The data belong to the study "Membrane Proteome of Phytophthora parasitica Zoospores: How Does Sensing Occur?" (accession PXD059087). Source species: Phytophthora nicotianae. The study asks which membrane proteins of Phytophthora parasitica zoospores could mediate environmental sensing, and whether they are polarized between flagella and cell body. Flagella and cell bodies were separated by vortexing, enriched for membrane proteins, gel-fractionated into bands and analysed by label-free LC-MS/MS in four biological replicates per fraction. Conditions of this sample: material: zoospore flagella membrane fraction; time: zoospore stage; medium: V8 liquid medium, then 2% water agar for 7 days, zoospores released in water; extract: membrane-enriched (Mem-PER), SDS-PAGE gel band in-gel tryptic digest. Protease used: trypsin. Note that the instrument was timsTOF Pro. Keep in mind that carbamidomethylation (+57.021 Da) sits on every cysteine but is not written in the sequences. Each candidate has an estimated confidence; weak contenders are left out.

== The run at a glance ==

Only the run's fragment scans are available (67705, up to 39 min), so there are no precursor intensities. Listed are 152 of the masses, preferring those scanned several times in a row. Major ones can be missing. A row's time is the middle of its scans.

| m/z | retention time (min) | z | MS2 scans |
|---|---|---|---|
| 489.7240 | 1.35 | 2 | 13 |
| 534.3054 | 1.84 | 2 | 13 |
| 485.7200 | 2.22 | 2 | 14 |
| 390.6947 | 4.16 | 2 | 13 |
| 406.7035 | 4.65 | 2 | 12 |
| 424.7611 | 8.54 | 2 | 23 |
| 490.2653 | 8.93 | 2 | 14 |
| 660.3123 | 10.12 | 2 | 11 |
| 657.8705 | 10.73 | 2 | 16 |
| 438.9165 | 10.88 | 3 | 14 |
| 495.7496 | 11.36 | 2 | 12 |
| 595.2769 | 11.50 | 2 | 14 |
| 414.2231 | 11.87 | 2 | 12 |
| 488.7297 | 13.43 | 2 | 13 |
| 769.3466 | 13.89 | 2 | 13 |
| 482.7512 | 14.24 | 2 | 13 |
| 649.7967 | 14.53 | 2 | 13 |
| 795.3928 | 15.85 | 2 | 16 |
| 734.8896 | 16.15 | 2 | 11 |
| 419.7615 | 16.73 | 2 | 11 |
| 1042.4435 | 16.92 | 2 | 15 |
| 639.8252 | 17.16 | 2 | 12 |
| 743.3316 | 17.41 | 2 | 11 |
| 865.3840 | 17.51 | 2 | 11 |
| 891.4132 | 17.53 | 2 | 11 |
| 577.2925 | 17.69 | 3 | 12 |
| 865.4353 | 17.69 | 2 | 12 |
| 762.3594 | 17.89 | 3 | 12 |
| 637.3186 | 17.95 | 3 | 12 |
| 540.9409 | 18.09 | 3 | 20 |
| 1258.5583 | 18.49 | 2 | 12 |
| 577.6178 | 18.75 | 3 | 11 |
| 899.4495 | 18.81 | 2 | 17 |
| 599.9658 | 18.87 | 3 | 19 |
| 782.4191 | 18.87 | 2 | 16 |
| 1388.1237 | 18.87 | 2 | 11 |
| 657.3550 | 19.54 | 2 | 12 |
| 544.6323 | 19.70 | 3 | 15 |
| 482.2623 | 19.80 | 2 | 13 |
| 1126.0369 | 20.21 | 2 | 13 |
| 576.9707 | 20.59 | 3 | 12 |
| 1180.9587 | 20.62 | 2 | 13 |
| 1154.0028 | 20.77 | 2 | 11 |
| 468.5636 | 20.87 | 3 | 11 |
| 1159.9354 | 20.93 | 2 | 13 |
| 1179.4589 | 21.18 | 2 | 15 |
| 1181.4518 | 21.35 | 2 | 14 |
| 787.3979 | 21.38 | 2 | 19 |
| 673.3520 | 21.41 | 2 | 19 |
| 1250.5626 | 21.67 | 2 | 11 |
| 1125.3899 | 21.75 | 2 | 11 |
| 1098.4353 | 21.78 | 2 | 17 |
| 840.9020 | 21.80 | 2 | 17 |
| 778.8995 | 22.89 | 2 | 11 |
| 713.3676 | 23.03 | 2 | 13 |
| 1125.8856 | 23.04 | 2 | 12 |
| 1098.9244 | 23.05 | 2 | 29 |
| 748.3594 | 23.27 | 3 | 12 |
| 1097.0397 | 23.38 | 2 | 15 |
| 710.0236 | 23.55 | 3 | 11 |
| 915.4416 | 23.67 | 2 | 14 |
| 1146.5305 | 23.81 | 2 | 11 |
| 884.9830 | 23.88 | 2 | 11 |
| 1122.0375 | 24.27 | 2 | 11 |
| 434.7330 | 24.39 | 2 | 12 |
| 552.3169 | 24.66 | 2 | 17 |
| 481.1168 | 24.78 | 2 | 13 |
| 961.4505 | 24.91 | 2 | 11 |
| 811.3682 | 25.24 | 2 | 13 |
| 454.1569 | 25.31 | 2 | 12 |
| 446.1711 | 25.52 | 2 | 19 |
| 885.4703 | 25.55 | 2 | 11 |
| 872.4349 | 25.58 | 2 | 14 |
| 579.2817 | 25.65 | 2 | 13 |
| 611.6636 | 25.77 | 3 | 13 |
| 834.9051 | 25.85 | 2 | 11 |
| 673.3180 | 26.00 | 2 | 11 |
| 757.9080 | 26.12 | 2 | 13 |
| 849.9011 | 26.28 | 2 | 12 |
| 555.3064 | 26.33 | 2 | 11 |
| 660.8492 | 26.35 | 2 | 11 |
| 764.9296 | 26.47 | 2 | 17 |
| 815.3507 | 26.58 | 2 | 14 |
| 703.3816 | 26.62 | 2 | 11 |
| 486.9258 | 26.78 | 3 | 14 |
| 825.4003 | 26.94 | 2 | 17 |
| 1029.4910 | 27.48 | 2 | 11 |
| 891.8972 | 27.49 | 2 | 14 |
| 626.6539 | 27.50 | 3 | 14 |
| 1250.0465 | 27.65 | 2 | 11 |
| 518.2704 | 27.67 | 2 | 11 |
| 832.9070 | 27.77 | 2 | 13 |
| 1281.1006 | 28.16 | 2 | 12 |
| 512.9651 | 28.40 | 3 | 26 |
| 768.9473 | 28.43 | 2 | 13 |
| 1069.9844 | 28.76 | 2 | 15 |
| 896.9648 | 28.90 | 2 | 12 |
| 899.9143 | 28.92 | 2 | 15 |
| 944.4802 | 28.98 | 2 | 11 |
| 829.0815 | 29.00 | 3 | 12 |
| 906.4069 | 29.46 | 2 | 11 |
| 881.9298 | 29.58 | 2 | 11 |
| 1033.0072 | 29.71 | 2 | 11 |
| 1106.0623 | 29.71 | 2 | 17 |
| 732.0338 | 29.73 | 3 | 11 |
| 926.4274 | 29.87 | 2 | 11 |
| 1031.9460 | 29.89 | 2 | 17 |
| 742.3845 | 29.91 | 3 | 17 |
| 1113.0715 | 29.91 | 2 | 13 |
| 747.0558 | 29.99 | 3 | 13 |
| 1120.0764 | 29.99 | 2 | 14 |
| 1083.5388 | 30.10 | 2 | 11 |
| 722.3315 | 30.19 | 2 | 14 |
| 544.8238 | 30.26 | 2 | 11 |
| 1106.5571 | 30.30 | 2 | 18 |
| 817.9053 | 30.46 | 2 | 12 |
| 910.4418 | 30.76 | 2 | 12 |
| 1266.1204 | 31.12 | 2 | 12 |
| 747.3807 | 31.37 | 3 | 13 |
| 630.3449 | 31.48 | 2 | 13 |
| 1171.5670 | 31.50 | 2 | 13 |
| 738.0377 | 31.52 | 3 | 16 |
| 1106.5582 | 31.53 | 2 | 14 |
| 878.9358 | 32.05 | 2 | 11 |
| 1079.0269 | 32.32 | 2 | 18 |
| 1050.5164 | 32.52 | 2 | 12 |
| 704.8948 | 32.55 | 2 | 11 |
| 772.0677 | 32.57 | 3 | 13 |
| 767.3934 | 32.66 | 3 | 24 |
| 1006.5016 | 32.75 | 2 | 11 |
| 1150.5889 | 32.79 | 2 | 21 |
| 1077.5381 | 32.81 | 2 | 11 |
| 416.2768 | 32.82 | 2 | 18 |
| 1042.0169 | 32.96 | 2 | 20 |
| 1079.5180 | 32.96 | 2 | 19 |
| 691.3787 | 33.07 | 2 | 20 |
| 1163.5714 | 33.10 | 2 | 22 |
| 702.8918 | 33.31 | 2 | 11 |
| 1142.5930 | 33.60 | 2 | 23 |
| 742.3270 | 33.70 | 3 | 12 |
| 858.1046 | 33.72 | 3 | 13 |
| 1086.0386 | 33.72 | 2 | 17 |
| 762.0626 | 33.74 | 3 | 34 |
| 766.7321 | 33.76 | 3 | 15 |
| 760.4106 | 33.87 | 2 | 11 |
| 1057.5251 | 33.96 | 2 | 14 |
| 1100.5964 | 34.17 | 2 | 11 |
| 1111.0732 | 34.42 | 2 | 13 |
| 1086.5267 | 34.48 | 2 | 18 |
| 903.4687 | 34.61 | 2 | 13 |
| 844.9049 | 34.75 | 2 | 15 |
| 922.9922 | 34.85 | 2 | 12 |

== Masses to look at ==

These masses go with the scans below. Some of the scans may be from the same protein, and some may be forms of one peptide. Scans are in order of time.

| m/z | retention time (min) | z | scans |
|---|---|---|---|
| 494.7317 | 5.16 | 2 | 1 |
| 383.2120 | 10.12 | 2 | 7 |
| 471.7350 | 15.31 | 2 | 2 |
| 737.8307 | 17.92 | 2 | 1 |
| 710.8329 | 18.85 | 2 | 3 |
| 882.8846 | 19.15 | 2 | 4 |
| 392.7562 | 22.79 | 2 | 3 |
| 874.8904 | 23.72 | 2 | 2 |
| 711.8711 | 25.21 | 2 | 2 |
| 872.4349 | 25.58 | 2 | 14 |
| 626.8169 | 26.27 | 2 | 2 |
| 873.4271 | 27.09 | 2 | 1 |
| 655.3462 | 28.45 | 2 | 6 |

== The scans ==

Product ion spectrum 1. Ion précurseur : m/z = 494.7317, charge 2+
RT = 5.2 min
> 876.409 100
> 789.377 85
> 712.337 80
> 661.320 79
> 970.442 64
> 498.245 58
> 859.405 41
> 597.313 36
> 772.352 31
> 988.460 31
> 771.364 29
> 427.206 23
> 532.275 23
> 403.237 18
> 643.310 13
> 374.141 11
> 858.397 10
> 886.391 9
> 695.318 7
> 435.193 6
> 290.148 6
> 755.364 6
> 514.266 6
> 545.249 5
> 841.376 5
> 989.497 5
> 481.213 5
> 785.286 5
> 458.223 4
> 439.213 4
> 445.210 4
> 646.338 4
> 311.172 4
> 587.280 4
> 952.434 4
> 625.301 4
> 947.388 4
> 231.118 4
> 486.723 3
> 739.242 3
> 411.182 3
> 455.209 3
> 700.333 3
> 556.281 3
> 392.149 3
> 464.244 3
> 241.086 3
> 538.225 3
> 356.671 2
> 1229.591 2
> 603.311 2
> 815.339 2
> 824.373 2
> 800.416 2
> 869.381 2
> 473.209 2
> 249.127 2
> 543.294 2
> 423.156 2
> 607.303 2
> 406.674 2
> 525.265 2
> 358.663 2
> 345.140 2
Rank 1: EFDVAHDR
Posterior probability: 98%
Protein: Major facilitator superfamily (MFS) profile domain-containing protein (L917_04682, W2LNL3)
Annotated peaks: 712.337 [y6], 498.245 [y4], 859.405 [y7], 597.313 [y5], 427.206 [y3], 374.141 [b3-H2O], 695.318 [y6-NH3], 290.148 [y2], 481.213 [y4-NH3], 392.149 [b3], 356.671 [y6++], 473.209 [b4-H2O], 249.127 [a2]
Looks chimeric with: LSQEEIDR/2 at m/z 495.25, with 458.223 [b4], 532.275 [y4], 661.320 [y5], 789.377 [y6], 876.409 [y7]

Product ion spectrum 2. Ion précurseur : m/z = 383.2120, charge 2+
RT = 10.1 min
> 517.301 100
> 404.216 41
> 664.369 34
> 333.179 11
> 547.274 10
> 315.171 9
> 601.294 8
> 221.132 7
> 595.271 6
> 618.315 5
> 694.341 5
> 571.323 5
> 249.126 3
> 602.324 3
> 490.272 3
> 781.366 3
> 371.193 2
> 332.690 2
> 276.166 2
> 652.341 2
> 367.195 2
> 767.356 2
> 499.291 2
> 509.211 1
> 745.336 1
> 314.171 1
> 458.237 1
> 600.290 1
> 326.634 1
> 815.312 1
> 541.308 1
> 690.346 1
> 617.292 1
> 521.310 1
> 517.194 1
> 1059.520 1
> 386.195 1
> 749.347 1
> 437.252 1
Rank 1: TFIAEGK
Posterior probability: 75%
Protein: Major facilitator superfamily (MFS) profile domain-containing protein (L917_04682, W2LNL3), if the peptide is right
Annotated peaks: 517.301 [y5], 404.216 [y4], 664.369 [y6], 333.179 [y3], 315.171 [y3-H2O], 221.132 [a2], 249.126 [b2], 371.193 [internal IAEG], 332.690 [y6++], 499.291 [y5-H2O], 314.171 [internal IAE]

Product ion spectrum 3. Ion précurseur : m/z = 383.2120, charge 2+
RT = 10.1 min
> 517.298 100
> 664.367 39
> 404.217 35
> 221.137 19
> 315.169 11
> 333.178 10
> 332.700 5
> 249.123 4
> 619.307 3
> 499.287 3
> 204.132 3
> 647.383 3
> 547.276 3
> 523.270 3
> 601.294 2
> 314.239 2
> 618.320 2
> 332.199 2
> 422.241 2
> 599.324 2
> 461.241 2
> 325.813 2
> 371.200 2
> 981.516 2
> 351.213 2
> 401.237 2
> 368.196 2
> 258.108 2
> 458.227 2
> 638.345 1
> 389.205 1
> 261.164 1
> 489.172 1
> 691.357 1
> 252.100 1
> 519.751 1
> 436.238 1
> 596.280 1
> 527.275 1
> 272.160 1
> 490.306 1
Rank 1: TFIAEGK
Posterior probability: 95%
Protein: Major facilitator superfamily (MFS) profile domain-containing protein (L917_04682, W2LNL3)
Annotated peaks: 517.298 [y5], 664.367 [y6], 404.217 [y4], 315.169 [y3-H2O], 333.178 [y3], 249.123 [b2], 619.307 [b6], 499.287 [y5-H2O], 204.132 [y2], 601.294 [b6-H2O], 332.199 [internal FIA], 461.241 [internal FIAE], 258.108 [internal AEG]

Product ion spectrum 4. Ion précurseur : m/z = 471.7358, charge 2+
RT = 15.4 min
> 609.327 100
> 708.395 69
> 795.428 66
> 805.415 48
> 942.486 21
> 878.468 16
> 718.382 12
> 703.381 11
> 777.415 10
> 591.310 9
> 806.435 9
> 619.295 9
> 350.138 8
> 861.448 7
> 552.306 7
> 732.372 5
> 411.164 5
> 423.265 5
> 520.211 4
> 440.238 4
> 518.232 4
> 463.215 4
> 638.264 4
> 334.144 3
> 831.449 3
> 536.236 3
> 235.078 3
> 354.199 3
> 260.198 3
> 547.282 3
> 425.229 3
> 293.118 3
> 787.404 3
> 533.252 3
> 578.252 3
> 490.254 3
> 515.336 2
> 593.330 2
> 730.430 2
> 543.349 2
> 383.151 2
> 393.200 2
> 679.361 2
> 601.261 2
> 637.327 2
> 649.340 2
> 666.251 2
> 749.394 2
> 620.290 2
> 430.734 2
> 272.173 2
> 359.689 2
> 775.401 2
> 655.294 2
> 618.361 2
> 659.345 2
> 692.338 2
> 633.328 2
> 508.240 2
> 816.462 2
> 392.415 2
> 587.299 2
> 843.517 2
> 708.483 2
Rank 1: M(+15.99)SVGEYLK
Posterior probability: 99%
Protein: Major facilitator superfamily (MFS) profile domain-containing protein (L917_04682, W2LNL3)
Annotated peaks: 609.327 [y5], 708.395 [y6], 795.428 [y7], 777.415 [y7-H2O], 350.138 [internal GEY], 552.306 [y4], 423.265 [y3], 520.211 [b5], 334.144 [b3], 235.078 [b2], 260.198 [y2]

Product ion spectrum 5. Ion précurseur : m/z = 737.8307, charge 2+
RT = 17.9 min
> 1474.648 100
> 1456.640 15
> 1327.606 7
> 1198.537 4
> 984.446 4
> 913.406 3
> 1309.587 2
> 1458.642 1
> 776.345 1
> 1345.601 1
Against scan 1, this peptide measures about 486.20 Da heavier. Shifted by that mass: scan 1's y2 to 776.345 (y6 here), y3 to 913.406 (y7 here), y4 to 984.446 (y8 here), y7 to 1345.601 (y11 here).
Rank 1: EFDVAHDRDLEE
Posterior probability: 99%
Protein: Major facilitator superfamily (MFS) profile domain-containing protein (L917_04682, W2LNL3)
Annotated peaks: 1474.648 [parent], 1327.606 [b11], 1198.537 [b10], 984.446 [y8], 913.406 [y7], 1309.587 [b11-H2O], 776.345 [y6], 1345.601 [y11]

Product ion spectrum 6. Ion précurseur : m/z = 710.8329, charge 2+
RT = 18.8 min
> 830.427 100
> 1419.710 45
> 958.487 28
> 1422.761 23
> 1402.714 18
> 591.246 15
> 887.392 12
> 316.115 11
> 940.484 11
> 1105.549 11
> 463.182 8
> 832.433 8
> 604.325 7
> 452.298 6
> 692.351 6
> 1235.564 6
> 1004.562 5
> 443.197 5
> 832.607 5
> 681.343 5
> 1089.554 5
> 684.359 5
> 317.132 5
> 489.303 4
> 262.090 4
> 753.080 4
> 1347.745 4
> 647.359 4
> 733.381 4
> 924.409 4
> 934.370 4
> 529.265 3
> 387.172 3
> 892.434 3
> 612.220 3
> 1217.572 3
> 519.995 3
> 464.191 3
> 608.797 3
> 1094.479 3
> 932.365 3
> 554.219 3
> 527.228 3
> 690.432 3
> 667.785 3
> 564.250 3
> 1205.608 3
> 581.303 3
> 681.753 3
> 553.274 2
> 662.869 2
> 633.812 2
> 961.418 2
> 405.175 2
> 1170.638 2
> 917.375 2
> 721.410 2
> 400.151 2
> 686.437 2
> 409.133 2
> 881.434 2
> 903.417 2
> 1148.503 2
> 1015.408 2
Rank 1: GEEFQPEDTLQK
Posterior probability: 99%
Protein: Calcium uniporter protein (AM587_10017216, W2NSL7)
Annotated peaks: 830.427 [y7], 958.487 [y8], 591.246 [b5], 316.115 [b3], 940.484 [y8-H2O], 1105.549 [y9], 463.182 [b4], 604.325 [y5], 489.303 [y4], 733.381 [y6], 1217.572 [y10-NH3], 608.797 [y10-H2O++], 932.365 [b8], 553.274 [y9++], 405.175 [internal EFQ], 1015.408 [b9-H2O]

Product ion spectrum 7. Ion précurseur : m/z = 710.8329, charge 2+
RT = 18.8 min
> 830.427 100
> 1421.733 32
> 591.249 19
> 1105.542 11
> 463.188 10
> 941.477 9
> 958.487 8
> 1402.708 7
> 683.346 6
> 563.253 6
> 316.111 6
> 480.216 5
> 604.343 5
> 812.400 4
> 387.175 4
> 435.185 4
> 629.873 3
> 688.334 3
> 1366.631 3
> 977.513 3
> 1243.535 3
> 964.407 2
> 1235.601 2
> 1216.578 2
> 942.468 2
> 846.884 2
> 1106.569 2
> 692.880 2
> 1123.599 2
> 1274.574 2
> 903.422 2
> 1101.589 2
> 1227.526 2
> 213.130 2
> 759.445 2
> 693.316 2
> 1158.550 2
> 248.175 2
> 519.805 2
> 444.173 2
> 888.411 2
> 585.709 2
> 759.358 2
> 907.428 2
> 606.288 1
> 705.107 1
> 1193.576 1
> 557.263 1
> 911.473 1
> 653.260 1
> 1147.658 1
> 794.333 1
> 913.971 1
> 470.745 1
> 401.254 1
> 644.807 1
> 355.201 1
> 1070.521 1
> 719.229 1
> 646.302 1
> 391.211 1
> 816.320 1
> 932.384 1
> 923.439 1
Same precursor as scan 6 and at about the same time. Recurring here: scan 6's b3, b4, b5, y7, y8 and y9.
Rank 1: GEEFQPEDTLQK
Posterior probability: 90%
Protein: Calcium uniporter protein (AM587_10017216, W2NSL7)
Annotated peaks: 830.427 [y7], 591.249 [b5], 1105.542 [y9], 463.188 [b4], 958.487 [y8], 316.111 [b3], 812.400 [y7-H2O], 1216.578 [y10-H2O], 1274.574 [b11], 470.745 [y8-H2O++]

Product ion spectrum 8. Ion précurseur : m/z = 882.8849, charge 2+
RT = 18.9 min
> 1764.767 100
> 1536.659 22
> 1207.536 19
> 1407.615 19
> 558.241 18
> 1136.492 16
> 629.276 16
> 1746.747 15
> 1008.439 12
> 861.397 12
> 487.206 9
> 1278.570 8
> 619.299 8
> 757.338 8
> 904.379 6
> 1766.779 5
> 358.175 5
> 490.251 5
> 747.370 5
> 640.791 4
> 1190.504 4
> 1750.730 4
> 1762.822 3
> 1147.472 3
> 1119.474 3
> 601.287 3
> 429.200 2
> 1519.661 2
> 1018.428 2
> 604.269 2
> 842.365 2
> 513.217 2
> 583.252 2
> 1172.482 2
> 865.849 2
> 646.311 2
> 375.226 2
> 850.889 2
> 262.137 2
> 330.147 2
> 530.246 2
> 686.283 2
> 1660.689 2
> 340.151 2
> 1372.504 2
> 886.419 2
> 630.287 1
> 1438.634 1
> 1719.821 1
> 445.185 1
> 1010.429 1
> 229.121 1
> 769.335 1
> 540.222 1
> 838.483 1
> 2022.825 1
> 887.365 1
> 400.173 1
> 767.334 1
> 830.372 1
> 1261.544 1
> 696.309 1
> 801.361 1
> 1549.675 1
Rank 1: DLEEAAQM(+15.99)NQEDLDK
Posterior probability: 99%
Protein: Major facilitator superfamily (MFS) profile domain-containing protein (L917_04682, W2LNL3)
Annotated peaks: 1764.767 [parent], 1536.659 [y13], 1207.536 [y10], 1407.615 [y12], 558.241 [b5], 1136.492 [y9], 629.276 [b6], 1008.439 [y8], 861.397 [y7], 487.206 [b4], 1278.570 [y11], 619.299 [y5], 757.338 [b7], 904.379 [b8], 490.251 [y4], 747.370 [y6], 1190.504 [y10-NH3], 1119.474 [y9-NH3], 601.287 [y5-H2O], 1018.428 [b9], 604.269 [y10++], 375.226 [y3], 850.889 [parent-CH4SO++], 262.137 [y2], 530.246 [a5], 340.151 [b3-H2O], 229.121 [b2], 540.222 [b5-H2O], 887.365 [b8-NH3], 1261.544 [y11-NH3]

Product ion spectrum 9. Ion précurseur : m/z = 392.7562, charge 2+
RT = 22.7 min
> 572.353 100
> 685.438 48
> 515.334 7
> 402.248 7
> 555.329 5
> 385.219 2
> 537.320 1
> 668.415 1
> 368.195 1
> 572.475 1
Rank 1: VLGLLNR
Posterior probability: 99%
Protein: Major facilitator superfamily (MFS) profile domain-containing protein (L917_04682, W2LNL3)
Annotated peaks: 572.353 [y5], 685.438 [y6], 515.334 [y4], 402.248 [y3], 555.329 [y5-NH3], 385.219 [y3-NH3], 668.415 [y6-NH3]

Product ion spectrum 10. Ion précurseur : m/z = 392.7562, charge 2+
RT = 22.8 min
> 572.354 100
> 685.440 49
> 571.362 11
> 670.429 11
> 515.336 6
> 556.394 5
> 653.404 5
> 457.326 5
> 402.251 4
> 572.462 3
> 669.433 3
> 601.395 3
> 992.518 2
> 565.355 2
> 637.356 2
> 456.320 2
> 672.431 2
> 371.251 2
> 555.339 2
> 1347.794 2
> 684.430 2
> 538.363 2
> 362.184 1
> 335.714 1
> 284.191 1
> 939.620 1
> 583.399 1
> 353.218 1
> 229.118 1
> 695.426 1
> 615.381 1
The same precursor as scan 9 and at about the same time. The peaks in common include scan 9's y3, y4, y5 and y6.
Rank 1: VLGLLNR
Posterior probability: 95%
Protein: Major facilitator superfamily (MFS) profile domain-containing protein (L917_04682, W2LNL3)
Annotated peaks: 572.354 [y5], 685.440 [y6], 515.336 [y4], 402.251 [y3]

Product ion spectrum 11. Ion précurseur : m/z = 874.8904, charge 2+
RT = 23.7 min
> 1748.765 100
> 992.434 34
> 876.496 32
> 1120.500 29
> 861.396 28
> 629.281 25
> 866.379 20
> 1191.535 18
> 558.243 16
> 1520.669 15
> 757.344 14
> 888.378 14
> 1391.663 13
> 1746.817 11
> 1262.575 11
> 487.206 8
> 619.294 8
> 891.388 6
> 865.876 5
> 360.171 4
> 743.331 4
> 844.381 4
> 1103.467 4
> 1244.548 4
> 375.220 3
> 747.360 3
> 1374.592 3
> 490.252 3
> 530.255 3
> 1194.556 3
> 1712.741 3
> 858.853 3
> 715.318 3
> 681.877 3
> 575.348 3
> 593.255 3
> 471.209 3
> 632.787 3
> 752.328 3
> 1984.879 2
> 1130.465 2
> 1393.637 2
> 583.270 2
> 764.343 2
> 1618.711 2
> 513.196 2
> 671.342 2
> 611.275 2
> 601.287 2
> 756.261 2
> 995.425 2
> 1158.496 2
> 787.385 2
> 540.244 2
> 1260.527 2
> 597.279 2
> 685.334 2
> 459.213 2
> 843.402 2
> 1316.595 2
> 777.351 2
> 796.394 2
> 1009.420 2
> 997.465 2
Compared with scan 8, the neutral mass is about 15.99 Da lighter. Recurring here: that scan's b5, b6, b7, y3, y4, y5, y6 and y7. Shifted by that mass: scan 8's b8 to 888.378, y8 to 992.434, y9 to 1120.500, y10 to 1191.535, y11 to 1262.575.
Rank 1: DLEEAAQMNQEDLDK
Posterior probability: 99%
Protein: Major facilitator superfamily (MFS) profile domain-containing protein (L917_04682, W2LNL3)
Annotated peaks: 1748.765 [parent], 992.434 [y8], 1120.500 [y9], 861.396 [y7], 629.281 [b6], 866.379 [parent-NH3++], 1191.535 [y10], 558.243 [b5], 1520.669 [y13], 757.344 [b7], 888.378 [b8], 1262.575 [y11], 487.206 [b4], 619.294 [y5], 865.876 [parent-H2O++], 844.381 [y7-NH3], 1103.467 [y9-NH3], 1244.548 [y11-H2O], 375.220 [y3], 747.360 [y6], 1374.592 [y12-NH3], 490.252 [y4], 752.328 [y13-NH3++], 1130.465 [b10], 611.275 [b6-H2O], 601.287 [y5-H2O], 459.213 [a4]

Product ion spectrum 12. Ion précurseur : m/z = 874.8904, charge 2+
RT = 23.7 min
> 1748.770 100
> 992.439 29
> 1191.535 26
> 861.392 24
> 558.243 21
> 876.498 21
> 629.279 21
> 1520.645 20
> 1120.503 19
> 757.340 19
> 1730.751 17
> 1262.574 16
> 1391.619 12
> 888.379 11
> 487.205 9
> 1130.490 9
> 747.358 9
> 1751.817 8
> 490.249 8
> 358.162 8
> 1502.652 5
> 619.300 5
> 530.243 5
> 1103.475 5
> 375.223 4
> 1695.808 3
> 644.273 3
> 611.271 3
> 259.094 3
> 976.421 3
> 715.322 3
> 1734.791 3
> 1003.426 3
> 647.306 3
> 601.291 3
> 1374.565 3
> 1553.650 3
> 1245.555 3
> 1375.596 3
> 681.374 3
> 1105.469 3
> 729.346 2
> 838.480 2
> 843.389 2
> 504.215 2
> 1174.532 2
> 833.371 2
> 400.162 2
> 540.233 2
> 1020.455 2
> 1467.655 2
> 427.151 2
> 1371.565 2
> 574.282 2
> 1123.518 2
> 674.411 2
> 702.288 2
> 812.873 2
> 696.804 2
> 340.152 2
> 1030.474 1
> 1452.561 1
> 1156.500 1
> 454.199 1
The same precursor as scan 11 and at about the same time. The peaks in common include that scan's y5, y6, y7, y8, y9, y10, y11 and y13.
Rank 1: DLEEAAQMNQEDLDK
Posterior probability: 99%
Protein: Major facilitator superfamily (MFS) profile domain-containing protein (L917_04682, W2LNL3)
Annotated peaks: 1748.770 [parent], 992.439 [y8], 1191.535 [y10], 861.392 [y7], 558.243 [b5], 629.279 [b6], 1520.645 [y13], 1120.503 [y9], 757.340 [b7], 1262.574 [y11], 1391.619 [y12], 888.379 [b8], 487.205 [b4], 1130.490 [b10], 747.358 [y6], 490.249 [y4], 358.162 [b3], 1502.652 [y13-H2O], 619.300 [y5], 1103.475 [y9-NH3], 375.223 [y3], 611.271 [b6-H2O], 259.094 [internal EE], 601.291 [y5-H2O], 1374.565 [b12], 1245.555 [y11-NH3], 729.346 [y6-H2O], 843.389 [y7-H2O], 540.233 [b5-H2O], 340.152 [b3-H2O]

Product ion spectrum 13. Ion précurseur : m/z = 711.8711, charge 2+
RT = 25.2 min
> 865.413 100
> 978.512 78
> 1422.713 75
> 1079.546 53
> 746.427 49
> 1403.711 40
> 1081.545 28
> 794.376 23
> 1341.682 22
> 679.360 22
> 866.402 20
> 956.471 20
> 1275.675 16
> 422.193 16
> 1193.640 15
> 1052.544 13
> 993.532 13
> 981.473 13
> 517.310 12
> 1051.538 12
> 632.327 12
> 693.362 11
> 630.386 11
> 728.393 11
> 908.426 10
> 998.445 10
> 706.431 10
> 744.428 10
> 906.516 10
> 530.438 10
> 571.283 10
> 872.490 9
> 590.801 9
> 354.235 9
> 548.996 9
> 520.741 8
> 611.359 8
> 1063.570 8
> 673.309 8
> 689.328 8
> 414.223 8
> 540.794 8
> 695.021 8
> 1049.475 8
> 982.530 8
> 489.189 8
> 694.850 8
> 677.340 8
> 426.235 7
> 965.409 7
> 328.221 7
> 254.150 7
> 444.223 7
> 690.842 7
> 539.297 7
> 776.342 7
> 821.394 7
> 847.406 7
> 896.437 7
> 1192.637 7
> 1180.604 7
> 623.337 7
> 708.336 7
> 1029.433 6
Rank 1: AGTLTIADTGVGMSK via the M+1 peak
Posterior probability: 90%
Protein: Heat shock protein 75 kDa (AM588_10007560, A0A0W8DMN1)
Annotated peaks: 865.413 [y9], 1079.546 [y11], 794.376 [y8], 1275.675 [y13-H2O], 1193.640 [y12 13C], 982.530 [b11-H2O], 426.235 [b5-H2O], 847.406 [y9-H2O], 1192.637 [y12]

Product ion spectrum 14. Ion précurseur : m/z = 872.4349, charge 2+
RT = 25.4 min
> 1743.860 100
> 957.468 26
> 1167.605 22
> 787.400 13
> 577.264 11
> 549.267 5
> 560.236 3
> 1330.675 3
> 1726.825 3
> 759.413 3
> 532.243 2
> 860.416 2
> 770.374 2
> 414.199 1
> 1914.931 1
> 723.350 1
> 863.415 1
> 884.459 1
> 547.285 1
Rank 1: LGENYPLPPTDEGVSR
Posterior probability: 90%
Protein: Major facilitator superfamily (MFS) profile domain-containing protein (L917_04682, W2LNL3)
Annotated peaks: 1743.860 [parent], 957.468 [y9], 1167.605 [y11], 787.400 [b7], 577.264 [b5], 549.267 [a5], 560.236 [b5-NH3], 1330.675 [y12], 860.416 [y8], 770.374 [b7-NH3], 414.199 [b4], 884.459 [b8], 547.285 [y5]

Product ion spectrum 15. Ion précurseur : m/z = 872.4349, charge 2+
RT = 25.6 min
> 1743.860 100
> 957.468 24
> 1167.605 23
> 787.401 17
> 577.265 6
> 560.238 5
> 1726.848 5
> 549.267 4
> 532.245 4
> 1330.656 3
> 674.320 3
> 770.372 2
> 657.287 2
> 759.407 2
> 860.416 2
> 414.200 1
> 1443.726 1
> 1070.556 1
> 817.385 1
Same precursor as scan 14 and at about the same time. Recurring here: scan 14's b4, b5, b7, y8, y9 and y11.
Rank 1: LGENYPLPPTDEGVSR
Posterior probability: 90%
Protein: Major facilitator superfamily (MFS) profile domain-containing protein (L917_04682, W2LNL3)
Annotated peaks: 1743.860 [parent], 957.468 [y9], 1167.605 [y11], 787.401 [b7], 577.265 [b5], 560.238 [b5-NH3], 549.267 [a5], 674.320 [b6], 770.372 [b7-NH3], 657.287 [b6-NH3], 759.407 [a7], 860.416 [y8], 414.200 [b4], 1070.556 [y10]

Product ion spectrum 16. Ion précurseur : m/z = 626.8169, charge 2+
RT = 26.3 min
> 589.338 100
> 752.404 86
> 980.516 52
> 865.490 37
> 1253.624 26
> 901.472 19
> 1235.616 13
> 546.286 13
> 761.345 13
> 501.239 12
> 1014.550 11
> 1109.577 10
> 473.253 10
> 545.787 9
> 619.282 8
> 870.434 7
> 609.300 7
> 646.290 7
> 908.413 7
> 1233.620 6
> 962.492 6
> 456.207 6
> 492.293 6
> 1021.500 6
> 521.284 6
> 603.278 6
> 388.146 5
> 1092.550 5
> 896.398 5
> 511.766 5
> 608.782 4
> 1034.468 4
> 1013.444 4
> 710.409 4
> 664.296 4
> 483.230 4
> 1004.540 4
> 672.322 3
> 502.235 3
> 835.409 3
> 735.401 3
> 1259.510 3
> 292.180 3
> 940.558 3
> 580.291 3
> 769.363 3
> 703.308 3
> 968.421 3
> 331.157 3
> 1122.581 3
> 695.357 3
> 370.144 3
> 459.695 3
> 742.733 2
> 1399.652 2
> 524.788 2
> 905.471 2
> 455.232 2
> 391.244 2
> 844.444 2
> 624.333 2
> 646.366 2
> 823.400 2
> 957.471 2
Rank 1: GSQDLYPTMLK
Posterior probability: 99%
Protein: Major facilitator superfamily (MFS) profile domain-containing protein (L917_04682, W2LNL3)
Annotated peaks: 589.338 [y5], 752.404 [y6], 980.516 [y8], 865.490 [y7], 546.286 [y9-NH3++], 761.345 [b7], 501.239 [b5], 545.787 [y9-H2O++], 646.290 [b6-H2O], 962.492 [y8-H2O], 492.293 [y4], 388.146 [b4], 664.296 [b6], 391.244 [y3]

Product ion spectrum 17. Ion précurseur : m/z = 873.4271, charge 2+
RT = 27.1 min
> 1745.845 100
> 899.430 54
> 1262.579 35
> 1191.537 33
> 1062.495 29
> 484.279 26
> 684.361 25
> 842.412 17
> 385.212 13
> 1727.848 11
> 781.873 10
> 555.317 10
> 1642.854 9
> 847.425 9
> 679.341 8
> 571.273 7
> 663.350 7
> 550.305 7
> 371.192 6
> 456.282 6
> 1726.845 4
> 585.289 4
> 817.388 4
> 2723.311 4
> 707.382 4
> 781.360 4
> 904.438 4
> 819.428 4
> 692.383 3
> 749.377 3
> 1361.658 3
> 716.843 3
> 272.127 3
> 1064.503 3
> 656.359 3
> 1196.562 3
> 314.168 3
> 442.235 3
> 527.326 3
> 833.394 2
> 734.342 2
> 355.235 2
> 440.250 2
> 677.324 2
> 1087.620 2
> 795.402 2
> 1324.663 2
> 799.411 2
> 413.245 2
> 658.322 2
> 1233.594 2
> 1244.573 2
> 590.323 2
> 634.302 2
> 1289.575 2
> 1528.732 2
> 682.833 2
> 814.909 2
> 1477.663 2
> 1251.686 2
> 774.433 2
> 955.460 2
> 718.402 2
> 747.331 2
Rank 1: IAEAVAEYGYEQGFAK
Posterior probability: 99%
Protein: Malic enzyme (L914_02579, W2NZV3)
Annotated peaks: 1745.845 [parent], 899.430 [y8], 1262.579 [y11], 1191.537 [y10], 1062.495 [y9], 484.279 [b5], 684.361 [b7], 842.412 [y7], 385.212 [b4], 555.317 [b6], 847.425 [b8], 679.341 [y6], 550.305 [y5], 371.192 [internal AEAV], 456.282 [a5], 781.360 [y14++], 904.438 [b9], 819.428 [a8], 1361.658 [y12], 716.843 [y13++], 272.127 [internal AEA], 1196.562 [b11], 314.168 [b3], 1244.573 [y11-H2O], 1528.732 [b14]

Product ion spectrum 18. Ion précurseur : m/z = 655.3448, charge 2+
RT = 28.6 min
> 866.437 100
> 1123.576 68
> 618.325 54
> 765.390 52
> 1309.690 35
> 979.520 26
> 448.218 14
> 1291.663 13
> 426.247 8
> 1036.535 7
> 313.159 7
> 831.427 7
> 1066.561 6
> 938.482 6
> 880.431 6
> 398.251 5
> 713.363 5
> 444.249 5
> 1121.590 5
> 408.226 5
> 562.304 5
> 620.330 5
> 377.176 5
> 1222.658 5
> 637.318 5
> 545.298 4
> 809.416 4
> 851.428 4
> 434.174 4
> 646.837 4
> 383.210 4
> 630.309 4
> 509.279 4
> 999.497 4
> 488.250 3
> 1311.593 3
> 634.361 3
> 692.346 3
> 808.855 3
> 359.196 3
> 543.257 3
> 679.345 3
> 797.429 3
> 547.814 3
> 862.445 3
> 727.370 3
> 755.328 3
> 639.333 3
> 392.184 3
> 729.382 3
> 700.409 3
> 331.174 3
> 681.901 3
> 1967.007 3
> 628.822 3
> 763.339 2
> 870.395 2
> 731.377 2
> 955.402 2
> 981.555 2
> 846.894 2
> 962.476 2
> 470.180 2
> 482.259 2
Rank 1: SVGSITFGIASDR
Posterior probability: 99%
Protein: Major facilitator superfamily (MFS) profile domain-containing protein (L917_04682, W2LNL3)
Annotated peaks: 866.437 [y8], 1123.576 [y11], 618.325 [y6], 765.390 [y7], 1309.690 [parent], 979.520 [y9], 448.218 [y4], 1066.561 [y10], 444.249 [b5], 562.304 [y11++], 377.176 [y3], 1222.658 [y12], 545.298 [b6], 646.837 [parent-NH3++], 359.196 [internal GSIT], 731.377 [b8-H2O], 962.476 [y9-NH3]

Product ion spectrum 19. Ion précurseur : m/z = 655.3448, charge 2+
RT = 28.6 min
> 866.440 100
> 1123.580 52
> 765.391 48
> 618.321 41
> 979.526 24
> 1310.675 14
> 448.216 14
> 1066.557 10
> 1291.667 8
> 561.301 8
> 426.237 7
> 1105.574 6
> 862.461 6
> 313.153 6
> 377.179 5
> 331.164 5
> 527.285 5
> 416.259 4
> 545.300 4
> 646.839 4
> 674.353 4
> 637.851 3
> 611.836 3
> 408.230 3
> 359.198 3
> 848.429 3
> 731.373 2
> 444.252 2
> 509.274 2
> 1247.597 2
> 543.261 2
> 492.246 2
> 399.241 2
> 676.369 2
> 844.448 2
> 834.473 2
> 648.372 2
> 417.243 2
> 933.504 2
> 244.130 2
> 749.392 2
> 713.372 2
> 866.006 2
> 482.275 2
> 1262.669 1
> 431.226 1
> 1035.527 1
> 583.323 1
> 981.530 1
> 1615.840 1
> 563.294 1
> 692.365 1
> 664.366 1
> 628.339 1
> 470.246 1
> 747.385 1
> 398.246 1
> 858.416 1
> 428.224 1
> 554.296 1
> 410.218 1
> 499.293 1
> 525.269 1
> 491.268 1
The same precursor as scan 18 and at about the same time. The peaks in common include scan 18's y3, y4, y6, y7, y8, y9, y10 and y11.
Rank 1: SVGSITFGIASDR
Posterior probability: 99%
Protein: Major facilitator superfamily (MFS) profile domain-containing protein (L917_04682, W2LNL3)
Annotated peaks: 866.440 [y8], 1123.580 [y11], 765.391 [y7], 618.321 [y6], 979.526 [y9], 448.216 [y4], 1066.557 [y10], 561.301 [y5], 426.237 [b5-H2O], 1105.574 [y11-H2O], 862.461 [b9], 313.153 [b4-H2O], 377.179 [y3], 331.164 [b4], 527.285 [b6-H2O], 545.300 [b6], 674.353 [b7-H2O], 848.429 [y8-H2O], 731.373 [b8-H2O], 444.252 [b5], 834.473 [a9], 933.504 [b10], 244.130 [b3], 749.392 [b8], 692.365 [b7], 664.366 [a7], 747.385 [y7-H2O], 525.269 [y10-NH3++]

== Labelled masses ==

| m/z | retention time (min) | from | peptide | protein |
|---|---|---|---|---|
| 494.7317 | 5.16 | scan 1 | EFDVAHDR | Major facilitator superfamily (MFS) profile domain-containing protein (W2LNL3) |
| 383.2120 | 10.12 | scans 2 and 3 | TFIAEGK | Major facilitator superfamily (MFS) profile domain-containing protein (W2LNL3) |
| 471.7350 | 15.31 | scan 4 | M(+15.99)SVGEYLK | Major facilitator superfamily (MFS) profile domain-containing protein (W2LNL3) |
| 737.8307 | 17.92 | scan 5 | EFDVAHDRDLEE | Major facilitator superfamily (MFS) profile domain-containing protein (W2LNL3) |
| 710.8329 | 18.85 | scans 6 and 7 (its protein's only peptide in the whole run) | GEEFQPEDTLQK | Calcium uniporter protein (W2NSL7) (rests on one peptide) |
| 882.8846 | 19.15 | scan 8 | DLEEAAQM(+15.99)NQEDLDK | Major facilitator superfamily (MFS) profile domain-containing protein (W2LNL3) |
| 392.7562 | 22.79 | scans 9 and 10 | VLGLLNR | Major facilitator superfamily (MFS) profile domain-containing protein (W2LNL3) |
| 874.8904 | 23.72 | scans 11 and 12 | DLEEAAQMNQEDLDK | Major facilitator superfamily (MFS) profile domain-containing protein (W2LNL3) |
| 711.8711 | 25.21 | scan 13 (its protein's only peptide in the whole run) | AGTLTIADTGVGMSK via the M+1 peak | Heat shock protein 75 kDa (A0A0W8DMN1) (rests on one peptide) |
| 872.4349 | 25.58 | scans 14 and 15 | LGENYPLPPTDEGVSR | Major facilitator superfamily (MFS) profile domain-containing protein (W2LNL3) |
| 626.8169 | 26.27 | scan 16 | GSQDLYPTMLK | Major facilitator superfamily (MFS) profile domain-containing protein (W2LNL3) |
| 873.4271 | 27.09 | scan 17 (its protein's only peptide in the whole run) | IAEAVAEYGYEQGFAK | Malic enzyme (W2NZV3) (rests on one peptide) |
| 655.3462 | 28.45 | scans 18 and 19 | SVGSITFGIASDR | Major facilitator superfamily (MFS) profile domain-containing protein (W2LNL3) |

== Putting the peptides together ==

- Scans 1, 3, 4, 5, 8, 9, 10, 11, 12, 14, 15, 16, 18 and 19: 9 peptides of Major facilitator superfamily (MFS) profile domain-containing protein (L917_04682, W2LNL3). These scans cover residues 31-38, 57-63, 116-128, 265-271, 297-307, 426-441 and 473-495 of its 510 residues. Scan 2 may belong here too.